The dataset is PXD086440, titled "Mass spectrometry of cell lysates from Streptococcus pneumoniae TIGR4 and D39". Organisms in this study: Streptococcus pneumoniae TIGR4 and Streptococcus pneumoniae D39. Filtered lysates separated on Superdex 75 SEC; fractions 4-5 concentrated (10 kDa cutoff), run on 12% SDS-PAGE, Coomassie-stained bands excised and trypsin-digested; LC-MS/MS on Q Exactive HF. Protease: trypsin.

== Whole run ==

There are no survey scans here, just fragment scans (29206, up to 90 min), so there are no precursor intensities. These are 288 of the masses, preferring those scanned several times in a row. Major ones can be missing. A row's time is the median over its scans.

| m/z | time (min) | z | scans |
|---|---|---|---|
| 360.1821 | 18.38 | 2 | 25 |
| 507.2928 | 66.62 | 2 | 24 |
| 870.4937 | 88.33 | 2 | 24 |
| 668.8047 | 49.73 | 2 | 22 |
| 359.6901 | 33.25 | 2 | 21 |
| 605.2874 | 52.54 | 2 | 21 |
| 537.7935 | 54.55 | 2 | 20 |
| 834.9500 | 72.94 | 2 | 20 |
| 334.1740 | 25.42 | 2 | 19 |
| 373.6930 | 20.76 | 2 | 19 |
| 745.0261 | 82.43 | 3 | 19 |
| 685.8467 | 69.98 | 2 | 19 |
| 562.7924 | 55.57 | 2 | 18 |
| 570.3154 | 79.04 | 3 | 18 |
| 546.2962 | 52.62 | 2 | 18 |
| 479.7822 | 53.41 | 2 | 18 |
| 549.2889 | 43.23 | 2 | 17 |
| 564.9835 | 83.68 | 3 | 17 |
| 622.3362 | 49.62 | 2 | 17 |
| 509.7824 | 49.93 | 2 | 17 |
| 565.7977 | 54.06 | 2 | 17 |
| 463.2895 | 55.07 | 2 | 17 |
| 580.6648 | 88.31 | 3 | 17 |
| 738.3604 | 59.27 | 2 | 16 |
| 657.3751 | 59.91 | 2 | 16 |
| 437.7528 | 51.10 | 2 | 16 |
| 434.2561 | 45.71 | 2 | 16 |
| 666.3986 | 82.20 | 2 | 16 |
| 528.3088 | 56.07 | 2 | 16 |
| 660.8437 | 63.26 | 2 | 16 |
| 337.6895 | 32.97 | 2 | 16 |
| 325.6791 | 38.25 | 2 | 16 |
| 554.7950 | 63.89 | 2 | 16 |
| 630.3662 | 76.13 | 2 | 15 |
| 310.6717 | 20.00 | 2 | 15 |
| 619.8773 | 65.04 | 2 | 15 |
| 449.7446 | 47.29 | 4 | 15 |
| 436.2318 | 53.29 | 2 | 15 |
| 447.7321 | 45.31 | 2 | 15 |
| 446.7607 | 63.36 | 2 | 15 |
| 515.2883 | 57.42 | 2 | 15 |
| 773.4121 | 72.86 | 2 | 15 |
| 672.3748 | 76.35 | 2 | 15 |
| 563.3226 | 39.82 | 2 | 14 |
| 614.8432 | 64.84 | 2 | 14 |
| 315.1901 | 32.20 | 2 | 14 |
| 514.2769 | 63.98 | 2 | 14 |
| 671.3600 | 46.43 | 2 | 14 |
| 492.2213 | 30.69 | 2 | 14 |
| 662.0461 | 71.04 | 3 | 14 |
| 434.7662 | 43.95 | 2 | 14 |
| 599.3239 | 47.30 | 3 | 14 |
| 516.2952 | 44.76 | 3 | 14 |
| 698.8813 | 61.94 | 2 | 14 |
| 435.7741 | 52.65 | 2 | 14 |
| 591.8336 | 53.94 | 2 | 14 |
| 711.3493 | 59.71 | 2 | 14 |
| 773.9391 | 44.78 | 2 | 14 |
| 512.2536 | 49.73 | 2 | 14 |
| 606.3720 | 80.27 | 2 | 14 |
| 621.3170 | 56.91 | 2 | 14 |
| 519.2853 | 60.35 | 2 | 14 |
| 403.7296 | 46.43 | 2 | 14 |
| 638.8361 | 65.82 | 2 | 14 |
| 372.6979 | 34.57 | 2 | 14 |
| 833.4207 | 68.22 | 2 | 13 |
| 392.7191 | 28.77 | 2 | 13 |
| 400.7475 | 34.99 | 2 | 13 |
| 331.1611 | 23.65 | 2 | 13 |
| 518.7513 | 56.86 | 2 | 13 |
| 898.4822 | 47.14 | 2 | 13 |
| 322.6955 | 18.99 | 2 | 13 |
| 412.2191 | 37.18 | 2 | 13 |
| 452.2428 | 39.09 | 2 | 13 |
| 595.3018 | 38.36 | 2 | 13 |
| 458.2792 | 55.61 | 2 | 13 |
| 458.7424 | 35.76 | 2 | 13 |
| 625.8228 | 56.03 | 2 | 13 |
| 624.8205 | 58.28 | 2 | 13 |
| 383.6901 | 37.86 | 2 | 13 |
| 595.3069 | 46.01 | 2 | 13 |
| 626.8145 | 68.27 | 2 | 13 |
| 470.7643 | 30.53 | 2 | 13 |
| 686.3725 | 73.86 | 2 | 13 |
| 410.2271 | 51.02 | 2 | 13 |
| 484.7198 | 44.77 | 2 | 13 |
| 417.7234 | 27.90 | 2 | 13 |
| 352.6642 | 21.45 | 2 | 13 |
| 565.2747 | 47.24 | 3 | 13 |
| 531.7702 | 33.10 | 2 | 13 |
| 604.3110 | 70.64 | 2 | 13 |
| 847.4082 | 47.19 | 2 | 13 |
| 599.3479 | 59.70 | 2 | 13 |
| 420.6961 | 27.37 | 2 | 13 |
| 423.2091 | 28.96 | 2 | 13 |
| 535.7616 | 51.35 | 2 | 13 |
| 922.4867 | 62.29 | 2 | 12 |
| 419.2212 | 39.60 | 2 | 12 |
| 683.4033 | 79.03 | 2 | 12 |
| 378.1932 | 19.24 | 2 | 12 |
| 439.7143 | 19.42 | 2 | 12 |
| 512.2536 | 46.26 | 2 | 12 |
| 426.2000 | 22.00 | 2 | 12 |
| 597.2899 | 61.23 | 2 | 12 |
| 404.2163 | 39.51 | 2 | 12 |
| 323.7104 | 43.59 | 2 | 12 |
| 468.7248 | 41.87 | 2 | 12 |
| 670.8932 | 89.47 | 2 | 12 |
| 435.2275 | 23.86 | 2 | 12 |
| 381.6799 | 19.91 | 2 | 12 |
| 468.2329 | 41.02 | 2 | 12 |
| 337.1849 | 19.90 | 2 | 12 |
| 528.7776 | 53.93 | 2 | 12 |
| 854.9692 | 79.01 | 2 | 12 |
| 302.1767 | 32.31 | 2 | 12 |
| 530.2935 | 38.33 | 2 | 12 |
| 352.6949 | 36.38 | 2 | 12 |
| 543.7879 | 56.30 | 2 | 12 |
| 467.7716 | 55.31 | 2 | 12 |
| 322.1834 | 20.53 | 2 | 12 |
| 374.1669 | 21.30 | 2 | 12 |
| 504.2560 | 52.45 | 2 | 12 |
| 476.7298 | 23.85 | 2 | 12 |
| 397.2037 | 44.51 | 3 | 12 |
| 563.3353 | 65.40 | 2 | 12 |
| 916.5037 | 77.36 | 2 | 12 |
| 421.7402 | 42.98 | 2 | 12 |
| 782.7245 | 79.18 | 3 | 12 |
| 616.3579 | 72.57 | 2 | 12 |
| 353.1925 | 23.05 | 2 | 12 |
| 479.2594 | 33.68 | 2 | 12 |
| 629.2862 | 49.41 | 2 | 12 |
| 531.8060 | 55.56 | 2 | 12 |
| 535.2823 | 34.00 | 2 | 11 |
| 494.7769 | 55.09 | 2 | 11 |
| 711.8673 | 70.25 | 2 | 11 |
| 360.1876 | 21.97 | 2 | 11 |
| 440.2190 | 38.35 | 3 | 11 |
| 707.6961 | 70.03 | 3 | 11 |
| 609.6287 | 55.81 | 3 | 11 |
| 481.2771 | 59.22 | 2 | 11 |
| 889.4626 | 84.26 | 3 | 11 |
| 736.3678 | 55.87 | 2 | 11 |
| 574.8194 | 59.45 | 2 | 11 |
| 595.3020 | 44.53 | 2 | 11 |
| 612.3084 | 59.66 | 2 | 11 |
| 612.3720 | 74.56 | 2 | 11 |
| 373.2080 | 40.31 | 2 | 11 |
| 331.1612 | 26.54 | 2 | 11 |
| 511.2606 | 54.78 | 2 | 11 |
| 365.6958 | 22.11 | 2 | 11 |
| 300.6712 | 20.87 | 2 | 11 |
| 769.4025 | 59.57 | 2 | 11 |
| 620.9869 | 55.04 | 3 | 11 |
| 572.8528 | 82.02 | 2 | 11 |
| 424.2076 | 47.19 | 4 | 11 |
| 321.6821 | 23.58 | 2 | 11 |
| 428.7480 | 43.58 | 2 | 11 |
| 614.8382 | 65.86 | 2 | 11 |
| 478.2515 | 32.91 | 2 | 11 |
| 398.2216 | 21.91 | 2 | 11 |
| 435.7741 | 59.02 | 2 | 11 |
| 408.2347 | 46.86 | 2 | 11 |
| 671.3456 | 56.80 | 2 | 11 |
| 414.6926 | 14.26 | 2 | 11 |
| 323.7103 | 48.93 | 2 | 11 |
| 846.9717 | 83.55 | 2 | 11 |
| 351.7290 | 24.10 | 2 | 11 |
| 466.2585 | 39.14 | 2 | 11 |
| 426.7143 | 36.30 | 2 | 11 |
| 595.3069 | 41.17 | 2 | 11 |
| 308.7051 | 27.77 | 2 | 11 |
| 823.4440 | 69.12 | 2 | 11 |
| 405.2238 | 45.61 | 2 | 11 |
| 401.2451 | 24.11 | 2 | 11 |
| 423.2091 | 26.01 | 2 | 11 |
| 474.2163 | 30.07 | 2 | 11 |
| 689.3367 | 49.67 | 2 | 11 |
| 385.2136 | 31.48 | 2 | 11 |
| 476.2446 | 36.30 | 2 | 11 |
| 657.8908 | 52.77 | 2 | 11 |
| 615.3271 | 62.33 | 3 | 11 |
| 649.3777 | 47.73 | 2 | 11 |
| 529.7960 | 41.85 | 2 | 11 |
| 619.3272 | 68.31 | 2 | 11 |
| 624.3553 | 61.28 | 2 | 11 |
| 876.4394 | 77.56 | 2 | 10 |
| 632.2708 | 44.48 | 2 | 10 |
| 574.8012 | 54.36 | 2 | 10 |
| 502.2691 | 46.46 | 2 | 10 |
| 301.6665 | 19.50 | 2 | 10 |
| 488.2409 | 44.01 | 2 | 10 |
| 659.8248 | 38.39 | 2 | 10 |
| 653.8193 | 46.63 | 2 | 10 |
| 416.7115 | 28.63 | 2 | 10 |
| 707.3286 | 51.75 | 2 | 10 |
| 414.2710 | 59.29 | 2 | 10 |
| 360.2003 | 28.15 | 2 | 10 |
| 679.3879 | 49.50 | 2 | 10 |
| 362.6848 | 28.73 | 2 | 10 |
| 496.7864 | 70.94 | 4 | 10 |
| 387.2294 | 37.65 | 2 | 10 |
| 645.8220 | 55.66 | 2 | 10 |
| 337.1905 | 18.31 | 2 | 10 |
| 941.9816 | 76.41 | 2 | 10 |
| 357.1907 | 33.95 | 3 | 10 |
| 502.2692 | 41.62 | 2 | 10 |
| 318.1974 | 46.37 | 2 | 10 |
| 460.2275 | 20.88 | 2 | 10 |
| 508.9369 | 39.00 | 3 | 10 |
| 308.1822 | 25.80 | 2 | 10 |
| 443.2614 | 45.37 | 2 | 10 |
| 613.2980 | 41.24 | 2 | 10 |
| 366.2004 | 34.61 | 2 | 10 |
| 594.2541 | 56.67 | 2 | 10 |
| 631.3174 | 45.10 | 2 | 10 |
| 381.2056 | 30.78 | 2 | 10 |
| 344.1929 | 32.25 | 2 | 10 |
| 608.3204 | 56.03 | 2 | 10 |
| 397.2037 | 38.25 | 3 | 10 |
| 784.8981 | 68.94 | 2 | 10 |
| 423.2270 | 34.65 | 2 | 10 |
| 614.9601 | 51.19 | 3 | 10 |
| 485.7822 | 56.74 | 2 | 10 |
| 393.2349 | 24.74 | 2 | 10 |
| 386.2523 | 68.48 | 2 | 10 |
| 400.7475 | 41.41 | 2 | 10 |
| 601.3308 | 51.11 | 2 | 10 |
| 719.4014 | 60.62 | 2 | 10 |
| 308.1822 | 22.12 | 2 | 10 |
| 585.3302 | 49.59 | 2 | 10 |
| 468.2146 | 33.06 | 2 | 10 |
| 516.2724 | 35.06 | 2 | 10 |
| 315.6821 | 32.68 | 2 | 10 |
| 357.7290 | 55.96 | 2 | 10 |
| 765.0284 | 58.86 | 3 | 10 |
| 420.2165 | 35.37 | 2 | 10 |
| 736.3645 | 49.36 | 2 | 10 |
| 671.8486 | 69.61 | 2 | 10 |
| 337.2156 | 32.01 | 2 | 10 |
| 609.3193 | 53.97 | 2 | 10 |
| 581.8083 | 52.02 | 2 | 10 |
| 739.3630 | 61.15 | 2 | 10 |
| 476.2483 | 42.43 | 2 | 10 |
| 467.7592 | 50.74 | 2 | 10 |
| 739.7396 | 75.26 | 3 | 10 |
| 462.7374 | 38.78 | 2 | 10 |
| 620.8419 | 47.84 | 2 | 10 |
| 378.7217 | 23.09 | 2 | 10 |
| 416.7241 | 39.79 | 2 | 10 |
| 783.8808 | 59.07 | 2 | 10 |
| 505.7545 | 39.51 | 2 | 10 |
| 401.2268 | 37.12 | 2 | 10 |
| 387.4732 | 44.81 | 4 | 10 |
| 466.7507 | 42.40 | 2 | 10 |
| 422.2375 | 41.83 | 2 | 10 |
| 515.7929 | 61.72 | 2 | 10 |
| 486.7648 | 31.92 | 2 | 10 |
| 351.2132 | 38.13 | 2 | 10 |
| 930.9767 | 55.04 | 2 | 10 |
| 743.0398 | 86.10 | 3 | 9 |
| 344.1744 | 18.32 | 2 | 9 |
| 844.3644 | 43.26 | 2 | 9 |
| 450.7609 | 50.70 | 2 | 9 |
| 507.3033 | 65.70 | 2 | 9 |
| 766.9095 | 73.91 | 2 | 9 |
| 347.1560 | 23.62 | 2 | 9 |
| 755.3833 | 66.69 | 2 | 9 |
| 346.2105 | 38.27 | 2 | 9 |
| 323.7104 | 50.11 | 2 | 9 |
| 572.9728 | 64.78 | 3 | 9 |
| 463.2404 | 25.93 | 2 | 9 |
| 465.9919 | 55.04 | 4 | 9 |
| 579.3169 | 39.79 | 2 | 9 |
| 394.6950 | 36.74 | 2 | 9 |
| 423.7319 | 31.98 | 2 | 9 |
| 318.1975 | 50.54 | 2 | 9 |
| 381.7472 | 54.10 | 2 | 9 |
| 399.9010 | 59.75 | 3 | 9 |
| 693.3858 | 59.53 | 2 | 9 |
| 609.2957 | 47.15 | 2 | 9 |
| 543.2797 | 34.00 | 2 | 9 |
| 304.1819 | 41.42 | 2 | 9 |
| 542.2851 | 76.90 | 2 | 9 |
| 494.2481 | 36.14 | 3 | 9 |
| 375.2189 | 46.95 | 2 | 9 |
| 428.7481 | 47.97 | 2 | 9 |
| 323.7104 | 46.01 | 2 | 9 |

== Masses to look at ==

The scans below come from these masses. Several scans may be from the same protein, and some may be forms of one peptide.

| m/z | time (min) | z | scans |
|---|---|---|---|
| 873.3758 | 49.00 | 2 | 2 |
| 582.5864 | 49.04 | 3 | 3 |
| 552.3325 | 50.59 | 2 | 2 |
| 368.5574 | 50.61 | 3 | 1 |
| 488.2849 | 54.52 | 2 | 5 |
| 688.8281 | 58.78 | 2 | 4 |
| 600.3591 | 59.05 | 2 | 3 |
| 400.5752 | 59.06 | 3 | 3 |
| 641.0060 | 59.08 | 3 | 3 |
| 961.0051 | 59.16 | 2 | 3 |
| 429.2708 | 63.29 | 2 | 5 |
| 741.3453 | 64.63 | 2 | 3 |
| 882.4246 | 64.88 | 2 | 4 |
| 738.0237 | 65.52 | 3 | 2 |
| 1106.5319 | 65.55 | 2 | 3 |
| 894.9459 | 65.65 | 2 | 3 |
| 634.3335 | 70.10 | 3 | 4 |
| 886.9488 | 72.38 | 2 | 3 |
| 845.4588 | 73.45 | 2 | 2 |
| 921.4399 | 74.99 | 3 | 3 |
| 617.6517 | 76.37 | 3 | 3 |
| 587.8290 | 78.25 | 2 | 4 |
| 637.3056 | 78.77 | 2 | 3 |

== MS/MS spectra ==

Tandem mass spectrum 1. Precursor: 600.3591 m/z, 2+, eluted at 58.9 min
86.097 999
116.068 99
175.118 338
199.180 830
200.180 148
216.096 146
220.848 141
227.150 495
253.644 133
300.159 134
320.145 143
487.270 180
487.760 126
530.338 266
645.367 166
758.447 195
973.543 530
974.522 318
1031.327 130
Assignments:
mz,ion
175.118,y1 +R
530.338,y4 +NLK
645.367,y5 +D
758.447,y6 +L
973.543,y9 +SGA
487.270,y9²⁺
199.180,a2
216.096,int. SGA
86.097,immonium L/I
200.180,a2 M+1
Shortlist:
  LLSGALDNLKR [0.99]

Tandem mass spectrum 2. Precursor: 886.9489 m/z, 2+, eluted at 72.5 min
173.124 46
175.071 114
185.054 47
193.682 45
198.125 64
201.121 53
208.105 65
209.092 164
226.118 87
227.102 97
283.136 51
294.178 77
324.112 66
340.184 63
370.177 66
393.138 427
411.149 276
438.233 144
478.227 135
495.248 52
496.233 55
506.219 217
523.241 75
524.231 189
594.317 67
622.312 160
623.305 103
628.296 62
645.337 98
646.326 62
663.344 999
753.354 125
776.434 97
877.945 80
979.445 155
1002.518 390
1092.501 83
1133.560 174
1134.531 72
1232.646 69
Assignments:
mz,ion
294.178,y2 +FK
438.233,y4 +GS
663.344,y6 +PQ
776.434,y7 +I
1002.518,y9 +PE
1133.560,y10 +M
1232.646,y11 +V
226.118,b2 +QP
645.337,y6-H2O
646.326,y6-NH3
208.105,b2-H2O
209.092,b2-NH3
411.149,b4-NH3
523.241,b5-H2O
524.231,b5-NH3
622.312,b6-H2O
623.305,b6-NH3
753.354,b7-H2O
979.445,b9-H2O
198.125,a2
877.945,prec-H2O²⁺
201.121,int. SL
227.102,int. PE
340.184,int. PEI
Shortlist:
  QPDSLVMPEIPQGSFK [0.99]

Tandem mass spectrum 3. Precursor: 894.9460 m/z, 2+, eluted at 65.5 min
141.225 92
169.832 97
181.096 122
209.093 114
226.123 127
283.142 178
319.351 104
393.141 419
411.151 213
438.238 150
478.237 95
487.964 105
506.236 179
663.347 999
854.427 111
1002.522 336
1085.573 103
Relative to scan 2, this peptide measures about 15.99 Da heavier. The peaks in common include that scan's b2, y4, y6 and y9.
Assignments:
mz,ion
438.238,y4
663.347,y6 +PQ
1002.522,y9 +PEI
226.123,b2 +QP
209.093,b2-NH3
411.151,b4-NH3
283.142,int. PQG
Shortlist:
  QPDSLVM(+15.99)PEIPQGSFK [0.90]

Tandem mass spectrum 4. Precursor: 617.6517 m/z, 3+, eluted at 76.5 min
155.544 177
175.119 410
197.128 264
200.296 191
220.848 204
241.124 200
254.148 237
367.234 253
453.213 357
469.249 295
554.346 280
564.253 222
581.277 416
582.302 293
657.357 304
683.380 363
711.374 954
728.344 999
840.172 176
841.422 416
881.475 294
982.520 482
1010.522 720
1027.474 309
Assignments:
mz,ion
175.119,y1 +R
453.213,y3 +YD
581.277,y4 +Q
728.344,y5 +F
841.422,y6 +I
1027.474,y8 +GE
469.249,b4
711.374,b6 +LE
881.475,b8 +IG
1010.522,b9 +E
683.380,a6
Shortlist:
  TRPNLEIGEIFQYDR [0.99]

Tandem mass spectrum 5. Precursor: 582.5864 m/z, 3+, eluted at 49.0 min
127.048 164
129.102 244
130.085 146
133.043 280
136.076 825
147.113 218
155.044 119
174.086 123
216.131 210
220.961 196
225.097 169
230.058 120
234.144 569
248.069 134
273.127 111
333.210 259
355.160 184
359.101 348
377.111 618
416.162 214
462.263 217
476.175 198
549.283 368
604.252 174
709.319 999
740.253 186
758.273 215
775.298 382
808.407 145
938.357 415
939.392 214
Assignments:
mz,ion
147.113,y1 +K
234.144,y2 +S
333.210,y3 +V
462.263,y4 +E
549.283,y5 +S
709.319,y6 +C(+57.02)
355.160,y6²⁺
775.298,b7
938.357,b8 +Y
129.102,y1-H2O
130.085,y1-NH3
216.131,y2-H2O
155.044,b2-NH3
758.273,b7-NH3
225.097,int. SH
230.058,int. C(+57.02)S-H2O
248.069,int. C(+57.02)S
359.101,int. C(+57.02)SE-H2O
377.111,int. C(+57.02)SE
476.175,int. VC(+57.02)SE
133.043,immonium C(cam)
136.076,immonium Y
Shortlist:
  GNTSHYDYVC(+57.02)SEVSK [0.99]

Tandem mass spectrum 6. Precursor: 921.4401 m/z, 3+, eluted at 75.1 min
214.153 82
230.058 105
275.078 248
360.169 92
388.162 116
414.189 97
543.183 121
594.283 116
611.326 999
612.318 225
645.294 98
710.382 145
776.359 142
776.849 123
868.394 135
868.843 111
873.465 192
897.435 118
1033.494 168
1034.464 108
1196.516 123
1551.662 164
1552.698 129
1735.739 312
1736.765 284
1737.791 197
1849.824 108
Assignments:
mz,ion
611.326,y5
710.382,y6 +V
873.465,y7 +Y
1033.494,y8 +C(+57.02)
776.359,y13²⁺
868.394,y15²⁺ +PS
275.078,b2 +C(+57.02)N
388.162,b3 +L
543.183,b5-NH3
360.169,a3
Shortlist:
  C(+57.02)NLDGLQILPSPSGNYC(+57.02)YVPTTHR [0.90]

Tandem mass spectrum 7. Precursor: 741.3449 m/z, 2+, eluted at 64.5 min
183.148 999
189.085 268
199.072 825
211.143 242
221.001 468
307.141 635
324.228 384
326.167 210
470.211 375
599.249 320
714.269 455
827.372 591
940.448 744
Assignments:
mz,ion
307.141,y2 +C(+57.02)K
470.211,y3 +Y
599.249,y4 +E
714.269,y5 +D
827.372,y6 +L
940.448,y7 +L
199.072,b2-H2O
189.085,a2
183.148,int. PI-CO
211.143,int. PI
324.228,int. PIL
Shortlist:
  DTDPILLDEYC(+57.02)K [0.99]

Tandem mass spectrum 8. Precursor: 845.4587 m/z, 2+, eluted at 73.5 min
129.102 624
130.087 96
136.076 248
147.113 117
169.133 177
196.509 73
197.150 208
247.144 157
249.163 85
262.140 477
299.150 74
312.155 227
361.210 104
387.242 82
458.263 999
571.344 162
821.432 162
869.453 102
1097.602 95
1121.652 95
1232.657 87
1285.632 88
Assignments:
mz,ion
147.113,y1 +K
262.140,y2 +D
361.210,y3 +V
458.263,y4 +P
571.344,y5 +L
821.432,y7 +SY
1097.602,y9 +YL
1232.657,b10
129.102,y1-H2O
130.087,y1-NH3
387.242,b3-H2O
312.155,int. PVD
136.076,immonium Y
Shortlist:
  KLYSTYLSYLPVDK [0.99]

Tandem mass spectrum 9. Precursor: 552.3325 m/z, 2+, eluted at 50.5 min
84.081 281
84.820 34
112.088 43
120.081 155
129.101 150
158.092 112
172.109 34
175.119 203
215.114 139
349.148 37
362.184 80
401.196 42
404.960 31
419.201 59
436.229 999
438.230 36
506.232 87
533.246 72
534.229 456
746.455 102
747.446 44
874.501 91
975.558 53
Assignments:
mz,ion
175.119,y1 +R
746.455,y6
874.501,y8 +GA
975.558,y9 +T
158.092,y1-NH3
438.230,b5-NH3
84.081,immonium K-NH3
112.088,immonium R-NH3
Shortlist:
  KTGAPVLVYR [0.90]

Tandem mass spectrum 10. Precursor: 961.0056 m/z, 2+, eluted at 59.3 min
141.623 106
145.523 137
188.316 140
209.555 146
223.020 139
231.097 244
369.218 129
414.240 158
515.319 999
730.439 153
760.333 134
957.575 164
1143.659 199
Assignments:
mz,ion
515.319,y5
730.439,y7 +SK
957.575,y9 +NI
1143.659,y11 +SV
231.097,b2 +TE
760.333,b7-H2O
Shortlist:
  TENTGQFSVNISKPGITK [0.90]

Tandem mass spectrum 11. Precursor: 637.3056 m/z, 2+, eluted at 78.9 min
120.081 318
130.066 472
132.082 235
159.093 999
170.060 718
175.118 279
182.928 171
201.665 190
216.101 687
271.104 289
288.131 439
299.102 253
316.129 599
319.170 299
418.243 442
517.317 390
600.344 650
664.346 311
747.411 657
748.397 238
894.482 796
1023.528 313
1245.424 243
Assignments:
mz,ion
175.118,y1 +R
319.170,y3 +SG
418.243,y4 +V
517.317,y5 +V
664.346,y6 +M(+15.99)
316.129,b2 +WE
600.344,y6-CH4SO
747.411,y7-CH4SO
894.482,y8-CH4SO
1023.528,y9-CH4SO
288.131,a2
120.081,immonium F
159.093,immonium W
Shortlist:
  WEFFM(+15.99)VVSGR [0.99]

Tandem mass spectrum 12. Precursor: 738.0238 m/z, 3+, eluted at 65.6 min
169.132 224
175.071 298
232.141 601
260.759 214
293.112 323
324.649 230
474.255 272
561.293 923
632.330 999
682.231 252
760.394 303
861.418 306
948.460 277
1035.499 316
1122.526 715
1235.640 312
Assignments:
mz,ion
232.141,y2 +GR
474.255,y4 +LE
561.293,y5 +S
632.330,y6 +A
760.394,y7 +Q
948.460,y9 +ST
1035.499,y10 +S
1122.526,y11 +S
1235.640,y12 +L
293.112,b2 +YE
175.071,int. SS
Shortlist:
  YENTC(+57.02)PVLLSSSTQASLEGR [0.90]

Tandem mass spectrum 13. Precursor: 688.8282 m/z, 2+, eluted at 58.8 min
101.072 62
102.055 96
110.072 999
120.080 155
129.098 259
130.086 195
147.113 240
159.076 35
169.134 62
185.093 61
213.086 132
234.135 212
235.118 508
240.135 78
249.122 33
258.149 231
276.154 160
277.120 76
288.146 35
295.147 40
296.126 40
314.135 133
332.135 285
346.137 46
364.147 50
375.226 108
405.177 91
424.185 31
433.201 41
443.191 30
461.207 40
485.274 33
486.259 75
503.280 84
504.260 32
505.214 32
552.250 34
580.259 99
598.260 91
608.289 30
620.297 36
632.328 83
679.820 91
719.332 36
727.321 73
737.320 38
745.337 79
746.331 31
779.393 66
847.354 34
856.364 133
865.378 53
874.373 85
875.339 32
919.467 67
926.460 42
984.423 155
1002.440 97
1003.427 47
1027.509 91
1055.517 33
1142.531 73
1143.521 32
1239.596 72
Assignments:
mz,ion
147.113,y1 +K
276.154,y2 +E
375.226,y3 +V
503.280,y4 +Q
632.328,y5 +E
779.393,y6 +F
926.460,y7 +F
1027.509,y8 +T
1142.531,y9 +D
1239.596,y10 +P
620.297,y10²⁺
235.118,b2 +HP
598.260,b5 +DTF
745.337,b6 +F
874.373,b7 +E
1002.440,b8 +Q
130.086,y1-NH3
258.149,y2-H2O
485.274,y4-H2O
486.259,y4-NH3
332.135,b3-H2O
580.259,b5-H2O
727.321,b6-H2O
856.364,b7-H2O
984.423,b8-H2O
679.820,prec-H2O²⁺
185.093,int. PD-CO
213.086,int. PD
249.122,int. TF
277.120,int. FE
295.147,int. FF
296.126,int. PDT-H2O
314.135,int. PDT
405.177,int. FEQ
424.185,int. FFE
101.072,immonium Q
102.055,immonium E
110.072,immonium H
120.080,immonium F
Shortlist:
  HPDTFFEQVEK [0.99]

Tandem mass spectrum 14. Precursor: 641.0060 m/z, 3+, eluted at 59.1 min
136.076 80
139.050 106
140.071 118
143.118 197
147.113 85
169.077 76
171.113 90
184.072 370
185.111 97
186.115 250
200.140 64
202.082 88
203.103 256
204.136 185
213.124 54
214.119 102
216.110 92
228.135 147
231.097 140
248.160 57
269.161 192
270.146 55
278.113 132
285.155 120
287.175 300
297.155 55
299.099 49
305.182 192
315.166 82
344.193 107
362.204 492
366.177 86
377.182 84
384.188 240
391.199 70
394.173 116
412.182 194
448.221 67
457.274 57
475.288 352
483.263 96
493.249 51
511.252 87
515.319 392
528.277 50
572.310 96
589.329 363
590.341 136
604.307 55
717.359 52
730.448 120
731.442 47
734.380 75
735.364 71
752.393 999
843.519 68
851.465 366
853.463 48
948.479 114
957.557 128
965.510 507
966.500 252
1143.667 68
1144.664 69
The same neutral mass as scan 10, in a different charge state and at about the same time. The peaks in common include scan 10's b2, y5, y7, y9 and y11.
Assignments:
mz,ion
147.113,y1 +K
248.160,y2 +T
515.319,y5 +PGI
730.448,y7 +SK
843.519,y8 +I
957.557,y9 +N
1143.667,y11 +SV
231.097,b2 +TE
203.103,a2
1144.664,y11 M+1
Shortlist:
  TENTGQFSVNISKPGITK [0.90]
Probably mixed in: GSGLNVYNLGTGK [z=2] - b3 202.082, y3 305.182, b4 315.166, y4 362.204, y5 475.288, b6 528.277, y6 589.329, y7 752.393, y8 851.465

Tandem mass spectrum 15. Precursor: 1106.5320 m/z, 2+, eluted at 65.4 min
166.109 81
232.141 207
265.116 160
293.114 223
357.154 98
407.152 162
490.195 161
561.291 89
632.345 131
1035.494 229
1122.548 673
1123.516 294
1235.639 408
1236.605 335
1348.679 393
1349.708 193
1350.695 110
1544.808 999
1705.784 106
The same neutral mass as scan 12, in a different charge state and at about the same time. Recurring here: that scan's b2, y2, y5, y6, y10, y11 and y12.
Assignments:
mz,ion
232.141,y2 +GR
561.291,y5 +SLE
632.345,y6 +A
1035.494,y10
1122.548,y11 +S
1235.639,y12 +L
1544.808,y15 +PVL
293.114,b2 +YE
407.152,b3 +N
490.195,b4-H2O
265.116,a2
Shortlist:
  YENTC(+57.02)PVLLSSSTQASLEGR [0.90]

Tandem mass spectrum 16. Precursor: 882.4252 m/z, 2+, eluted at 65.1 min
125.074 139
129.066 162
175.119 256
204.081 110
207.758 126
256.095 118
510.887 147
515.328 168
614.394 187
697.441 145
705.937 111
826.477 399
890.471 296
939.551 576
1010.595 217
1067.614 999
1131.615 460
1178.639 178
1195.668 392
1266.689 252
Assignments:
mz,ion
175.119,y1 +R
515.328,y4 +NLI
614.394,y5 +V
890.471,y7 +EM(+15.99)
1131.615,y10 +GAI
826.477,y7-CH4SO
1010.595,y9-CH4SO
1067.614,y10-CH4SO
1195.668,y11-CH4SO
256.095,b3-H2O
Shortlist:
  GSEC(+57.02)AQGAIEM(+15.99)VNLIR [0.90]

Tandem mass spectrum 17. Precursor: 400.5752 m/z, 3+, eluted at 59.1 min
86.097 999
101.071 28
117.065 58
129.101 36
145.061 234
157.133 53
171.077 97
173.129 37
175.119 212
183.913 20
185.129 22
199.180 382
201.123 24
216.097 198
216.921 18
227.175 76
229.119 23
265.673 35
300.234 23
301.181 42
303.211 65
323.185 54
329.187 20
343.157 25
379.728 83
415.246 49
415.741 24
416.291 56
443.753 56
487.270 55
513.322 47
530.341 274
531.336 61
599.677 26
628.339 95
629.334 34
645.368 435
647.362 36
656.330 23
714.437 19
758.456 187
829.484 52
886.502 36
The same neutral mass as scan 1, at another charge and at about the same time. The peaks in common include that scan's y1, y4, y5, y6 and y9²⁺.
Assignments:
mz,ion
175.119,y1 +R
303.211,y2 +K
416.291,y3 +L
530.341,y4 +N
265.673,y4²⁺
645.368,y5 +D
323.185,y5²⁺
758.456,y6 +L
379.728,y6²⁺
829.484,y7 +A
415.246,y7²⁺
886.502,y8 +G
443.753,y8²⁺
487.270,y9²⁺ +S
227.175,b2 +LL
513.322,y4-NH3
628.339,y5-NH3
199.180,a2
117.065,int. SG-CO
145.061,int. SG
157.133,int. AL-CO
173.129,int. LS-CO
185.129,int. AL
201.123,int. LS
216.097,int. SGA
229.119,int. LD
343.157,int. LDN
86.097,immonium L/I
Shortlist:
  LLSGALDNLKR [0.99]

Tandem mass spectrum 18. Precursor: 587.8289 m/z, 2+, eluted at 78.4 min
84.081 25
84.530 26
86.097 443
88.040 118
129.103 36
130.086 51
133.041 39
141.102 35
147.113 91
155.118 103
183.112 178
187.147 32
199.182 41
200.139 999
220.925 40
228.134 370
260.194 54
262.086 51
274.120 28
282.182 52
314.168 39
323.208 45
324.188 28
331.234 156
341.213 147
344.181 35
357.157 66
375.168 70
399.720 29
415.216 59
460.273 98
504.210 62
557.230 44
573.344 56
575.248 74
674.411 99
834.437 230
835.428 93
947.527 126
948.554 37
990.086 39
Assignments:
mz,ion
147.113,y1 +K
260.194,y2 +L
331.234,y3 +A
460.273,y4 +E
674.411,y6 +TL
834.437,y7 +C(+57.02)
947.527,y8 +I
228.134,b2 +NL
341.213,b3 +I
129.103,y1-H2O
130.086,y1-NH3
323.208,b3-H2O
324.188,b3-NH3
200.139,a2
262.086,int. C(+57.02)T
274.120,int. IC(+57.02)
314.168,int. LEA
344.181,int. TLE
357.157,int. IC(+57.02)T-H2O
375.168,int. IC(+57.02)T
415.216,int. TLEA
504.210,int. C(+57.02)TLE
84.081,immonium K-NH3
86.097,immonium L/I
133.041,immonium C(cam)
Shortlist:
  NLIC(+57.02)TLEALK [0.99]

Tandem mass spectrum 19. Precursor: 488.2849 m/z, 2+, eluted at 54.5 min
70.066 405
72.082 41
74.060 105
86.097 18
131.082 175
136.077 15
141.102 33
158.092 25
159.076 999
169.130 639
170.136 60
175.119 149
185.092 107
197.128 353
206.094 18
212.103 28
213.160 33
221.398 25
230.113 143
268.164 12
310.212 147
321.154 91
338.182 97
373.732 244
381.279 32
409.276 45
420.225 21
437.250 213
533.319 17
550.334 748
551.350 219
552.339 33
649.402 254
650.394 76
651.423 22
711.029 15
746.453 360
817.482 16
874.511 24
Compared with scan 9, this peptide measures about 128.10 Da lighter. Recurring here: scan 9's y1, y6 and y8.
Assignments:
mz,ion
175.119,y1 +R
338.182,y2 +Y
437.250,y3 +V
550.334,y4 +L
649.402,y5 +V
746.453,y6 +P
373.732,y6²⁺
874.511,y8 +GA
159.076,b2 +TG
230.113,b3 +A
158.092,y1-NH3
321.154,y2-NH3
420.225,y3-NH3
212.103,b3-H2O
74.060,a1
131.082,a2
197.128,int. PV
213.160,int. VL
268.164,int. APV
310.212,int. PVL
70.066,immonium P
72.082,immonium V
86.097,immonium L/I
136.077,immonium Y
Shortlist:
  TGAPVLVYR [0.99]

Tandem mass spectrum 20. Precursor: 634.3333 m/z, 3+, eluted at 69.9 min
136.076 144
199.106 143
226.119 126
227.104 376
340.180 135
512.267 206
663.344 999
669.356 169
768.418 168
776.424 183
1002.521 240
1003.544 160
Relative to scan 2, the neutral mass is about 128.09 Da heavier. Recurring here: scan 2's y6, y7 and y9.
Assignments:
mz,ion
663.344,y6
776.424,y7 +I
1002.521,y9 +PE
669.356,b6
768.418,b7 +V
226.119,b4-H2O²⁺
199.106,int. PE-CO
227.104,int. PE
512.267,int. PDSLV
Shortlist:
  KQPDSLVMPEIPQGSFK [0.90]

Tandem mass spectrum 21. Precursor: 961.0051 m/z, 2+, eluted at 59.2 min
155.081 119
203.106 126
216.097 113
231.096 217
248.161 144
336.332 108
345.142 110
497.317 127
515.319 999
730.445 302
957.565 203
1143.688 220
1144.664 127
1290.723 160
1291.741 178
Same neutral mass as scan 14, in a different charge state and at about the same time. Shared peaks include scan 14's b2, y2, y5, y7, y9 and y11.
Assignments:
mz,ion
248.161,y2 +TK
515.319,y5 +PGI
730.445,y7 +SK
957.565,y9 +NI
1143.688,y11 +SV
1290.723,y12 +F
231.096,b2 +TE
345.142,b3 +N
497.317,y5-H2O
203.106,a2
155.081,int. PG
216.097,int. NT
Shortlist:
  TENTGQFSVNISKPGITK [0.90]

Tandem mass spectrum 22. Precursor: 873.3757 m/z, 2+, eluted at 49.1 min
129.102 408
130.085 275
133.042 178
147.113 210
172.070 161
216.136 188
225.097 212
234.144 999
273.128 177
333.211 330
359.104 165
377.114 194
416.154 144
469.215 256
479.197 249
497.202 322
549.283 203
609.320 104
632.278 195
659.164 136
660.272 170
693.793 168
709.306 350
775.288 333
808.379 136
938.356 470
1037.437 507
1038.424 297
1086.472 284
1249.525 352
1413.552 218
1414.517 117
Same neutral mass as scan 5, at another charge and at about the same time. Shared peaks include that scan's b7, b8, y1, y2, y3, y5 and y6.
Assignments:
mz,ion
147.113,y1 +K
234.144,y2 +S
333.211,y3 +V
549.283,y5 +SE
709.306,y6 +C(+57.02)
808.379,y7 +V
1086.472,y9 +DY
1249.525,y10 +Y
693.793,y11²⁺ +H
172.070,b2 +GN
497.202,b5 +TSH
660.272,b6 +Y
775.288,b7 +D
938.356,b8 +Y
1037.437,b9 +V
1413.552,b12 +C(+57.02)SE
129.102,y1-H2O
130.085,y1-NH3
216.136,y2-H2O
479.197,b5-H2O
469.215,a5
632.278,a6
225.097,int. SH
416.154,int. HYD
133.042,immonium C(cam)
Shortlist:
  GNTSHYDYVC(+57.02)SEVSK [0.99]

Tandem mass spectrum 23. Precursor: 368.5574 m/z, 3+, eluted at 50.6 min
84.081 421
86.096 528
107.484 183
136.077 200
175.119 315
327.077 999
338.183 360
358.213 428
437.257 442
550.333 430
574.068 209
Against scan 19, this peptide measures about 128.10 Da heavier. Shared peaks include scan 19's y1, y2, y3 and y4. Moved by the same mass: that scan's b3 to 358.213 (b4 here).
Assignments:
mz,ion
175.119,y1 +R
338.183,y2 +Y
437.257,y3 +V
550.333,y4 +L
358.213,b4
84.081,immonium K-NH3
86.096,immonium L/I
136.077,immonium Y
Shortlist:
  KTGAPVLVYR [0.99]

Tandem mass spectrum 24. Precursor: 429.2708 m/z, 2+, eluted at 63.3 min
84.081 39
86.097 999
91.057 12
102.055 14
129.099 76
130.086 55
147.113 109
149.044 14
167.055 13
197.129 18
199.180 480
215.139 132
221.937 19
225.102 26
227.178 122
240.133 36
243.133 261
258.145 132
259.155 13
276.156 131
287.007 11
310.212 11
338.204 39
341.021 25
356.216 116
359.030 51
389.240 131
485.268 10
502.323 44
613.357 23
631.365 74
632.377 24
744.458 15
Assignments:
mz,ion
147.113,y1 +K
276.156,y2 +E
389.240,y3 +L
502.323,y4 +I
631.365,y5 +E
744.458,y6 +L
227.178,b2 +LL
356.216,b3 +E
130.086,y1-NH3
258.145,y2-H2O
613.357,y5-H2O
338.204,b3-H2O
199.180,a2
215.139,int. LE-CO
243.133,int. LE
84.081,immonium K-NH3
86.097,immonium L/I
102.055,immonium E
Shortlist:
  LLEILEK [0.99]

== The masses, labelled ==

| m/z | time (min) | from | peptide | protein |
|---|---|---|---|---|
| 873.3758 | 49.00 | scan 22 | GNTSHYDYVC(+57.02)SEVSK | ribH |
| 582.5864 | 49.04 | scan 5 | GNTSHYDYVC(+57.02)SEVSK | ribH |
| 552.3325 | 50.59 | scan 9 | KTGAPVLVYR | cps4K |
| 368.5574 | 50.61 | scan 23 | KTGAPVLVYR | cps4K |
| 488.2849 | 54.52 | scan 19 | TGAPVLVYR | cps4K |
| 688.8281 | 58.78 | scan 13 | HPDTFFEQVEK | cps4K |
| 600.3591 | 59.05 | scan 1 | LLSGALDNLKR | ribH |
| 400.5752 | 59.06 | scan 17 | LLSGALDNLKR | ribH |
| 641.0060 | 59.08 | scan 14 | TENTGQFSVNISKPGITK | cps4K |
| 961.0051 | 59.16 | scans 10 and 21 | TENTGQFSVNISKPGITK | cps4K |
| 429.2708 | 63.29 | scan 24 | LLEILEK | cps4K |
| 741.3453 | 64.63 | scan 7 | DTDPILLDEYC(+57.02)K | cps4K |
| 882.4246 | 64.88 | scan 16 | GSEC(+57.02)AQGAIEM(+15.99)VNLIR | ribH |
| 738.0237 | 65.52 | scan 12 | YENTC(+57.02)PVLLSSSTQASLEGR | cps4K |
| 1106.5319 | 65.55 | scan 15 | YENTC(+57.02)PVLLSSSTQASLEGR | cps4K |
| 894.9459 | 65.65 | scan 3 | QPDSLVM(+15.99)PEIPQGSFK | cps4K |
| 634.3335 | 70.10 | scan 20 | KQPDSLVMPEIPQGSFK | cps4K |
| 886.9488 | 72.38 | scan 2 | QPDSLVMPEIPQGSFK | cps4K |
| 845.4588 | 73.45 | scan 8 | KLYSTYLSYLPVDK | cps4K |
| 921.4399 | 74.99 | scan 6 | C(+57.02)NLDGLQILPSPSGNYC(+57.02)YVPTTHR | cps4K |
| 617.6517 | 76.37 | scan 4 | TRPNLEIGEIFQYDR | cps4K |
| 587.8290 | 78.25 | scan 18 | NLIC(+57.02)TLEALK | cps4K |
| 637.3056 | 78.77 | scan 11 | WEFFM(+15.99)VVSGR | cps4K |

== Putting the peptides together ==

- Scans 1, 5, 16, 17 and 22: 3 peptides of 6,7-dimethyl-8-ribityllumazine synthase (ribH, Q04MR3). These scans cover residues 30-40, 84-98 and 136-151 of its 155 residues.
- Scans 2, 3, 4, 6, 7, 8, 9, 10, 11, 12, 13, 14, 15, 18, 19, 20, 21, 23 and 24: 14 peptides of Capsular polysaccharide biosynthesis protein Cps4K (cps4K, A0A0H2UNG2). These scans cover residues 17-26, 32-58, 89-115, 138-147, 209-232, 247-263, 265-278, 299-316, 325-334 and 399-409 of its 409 residues.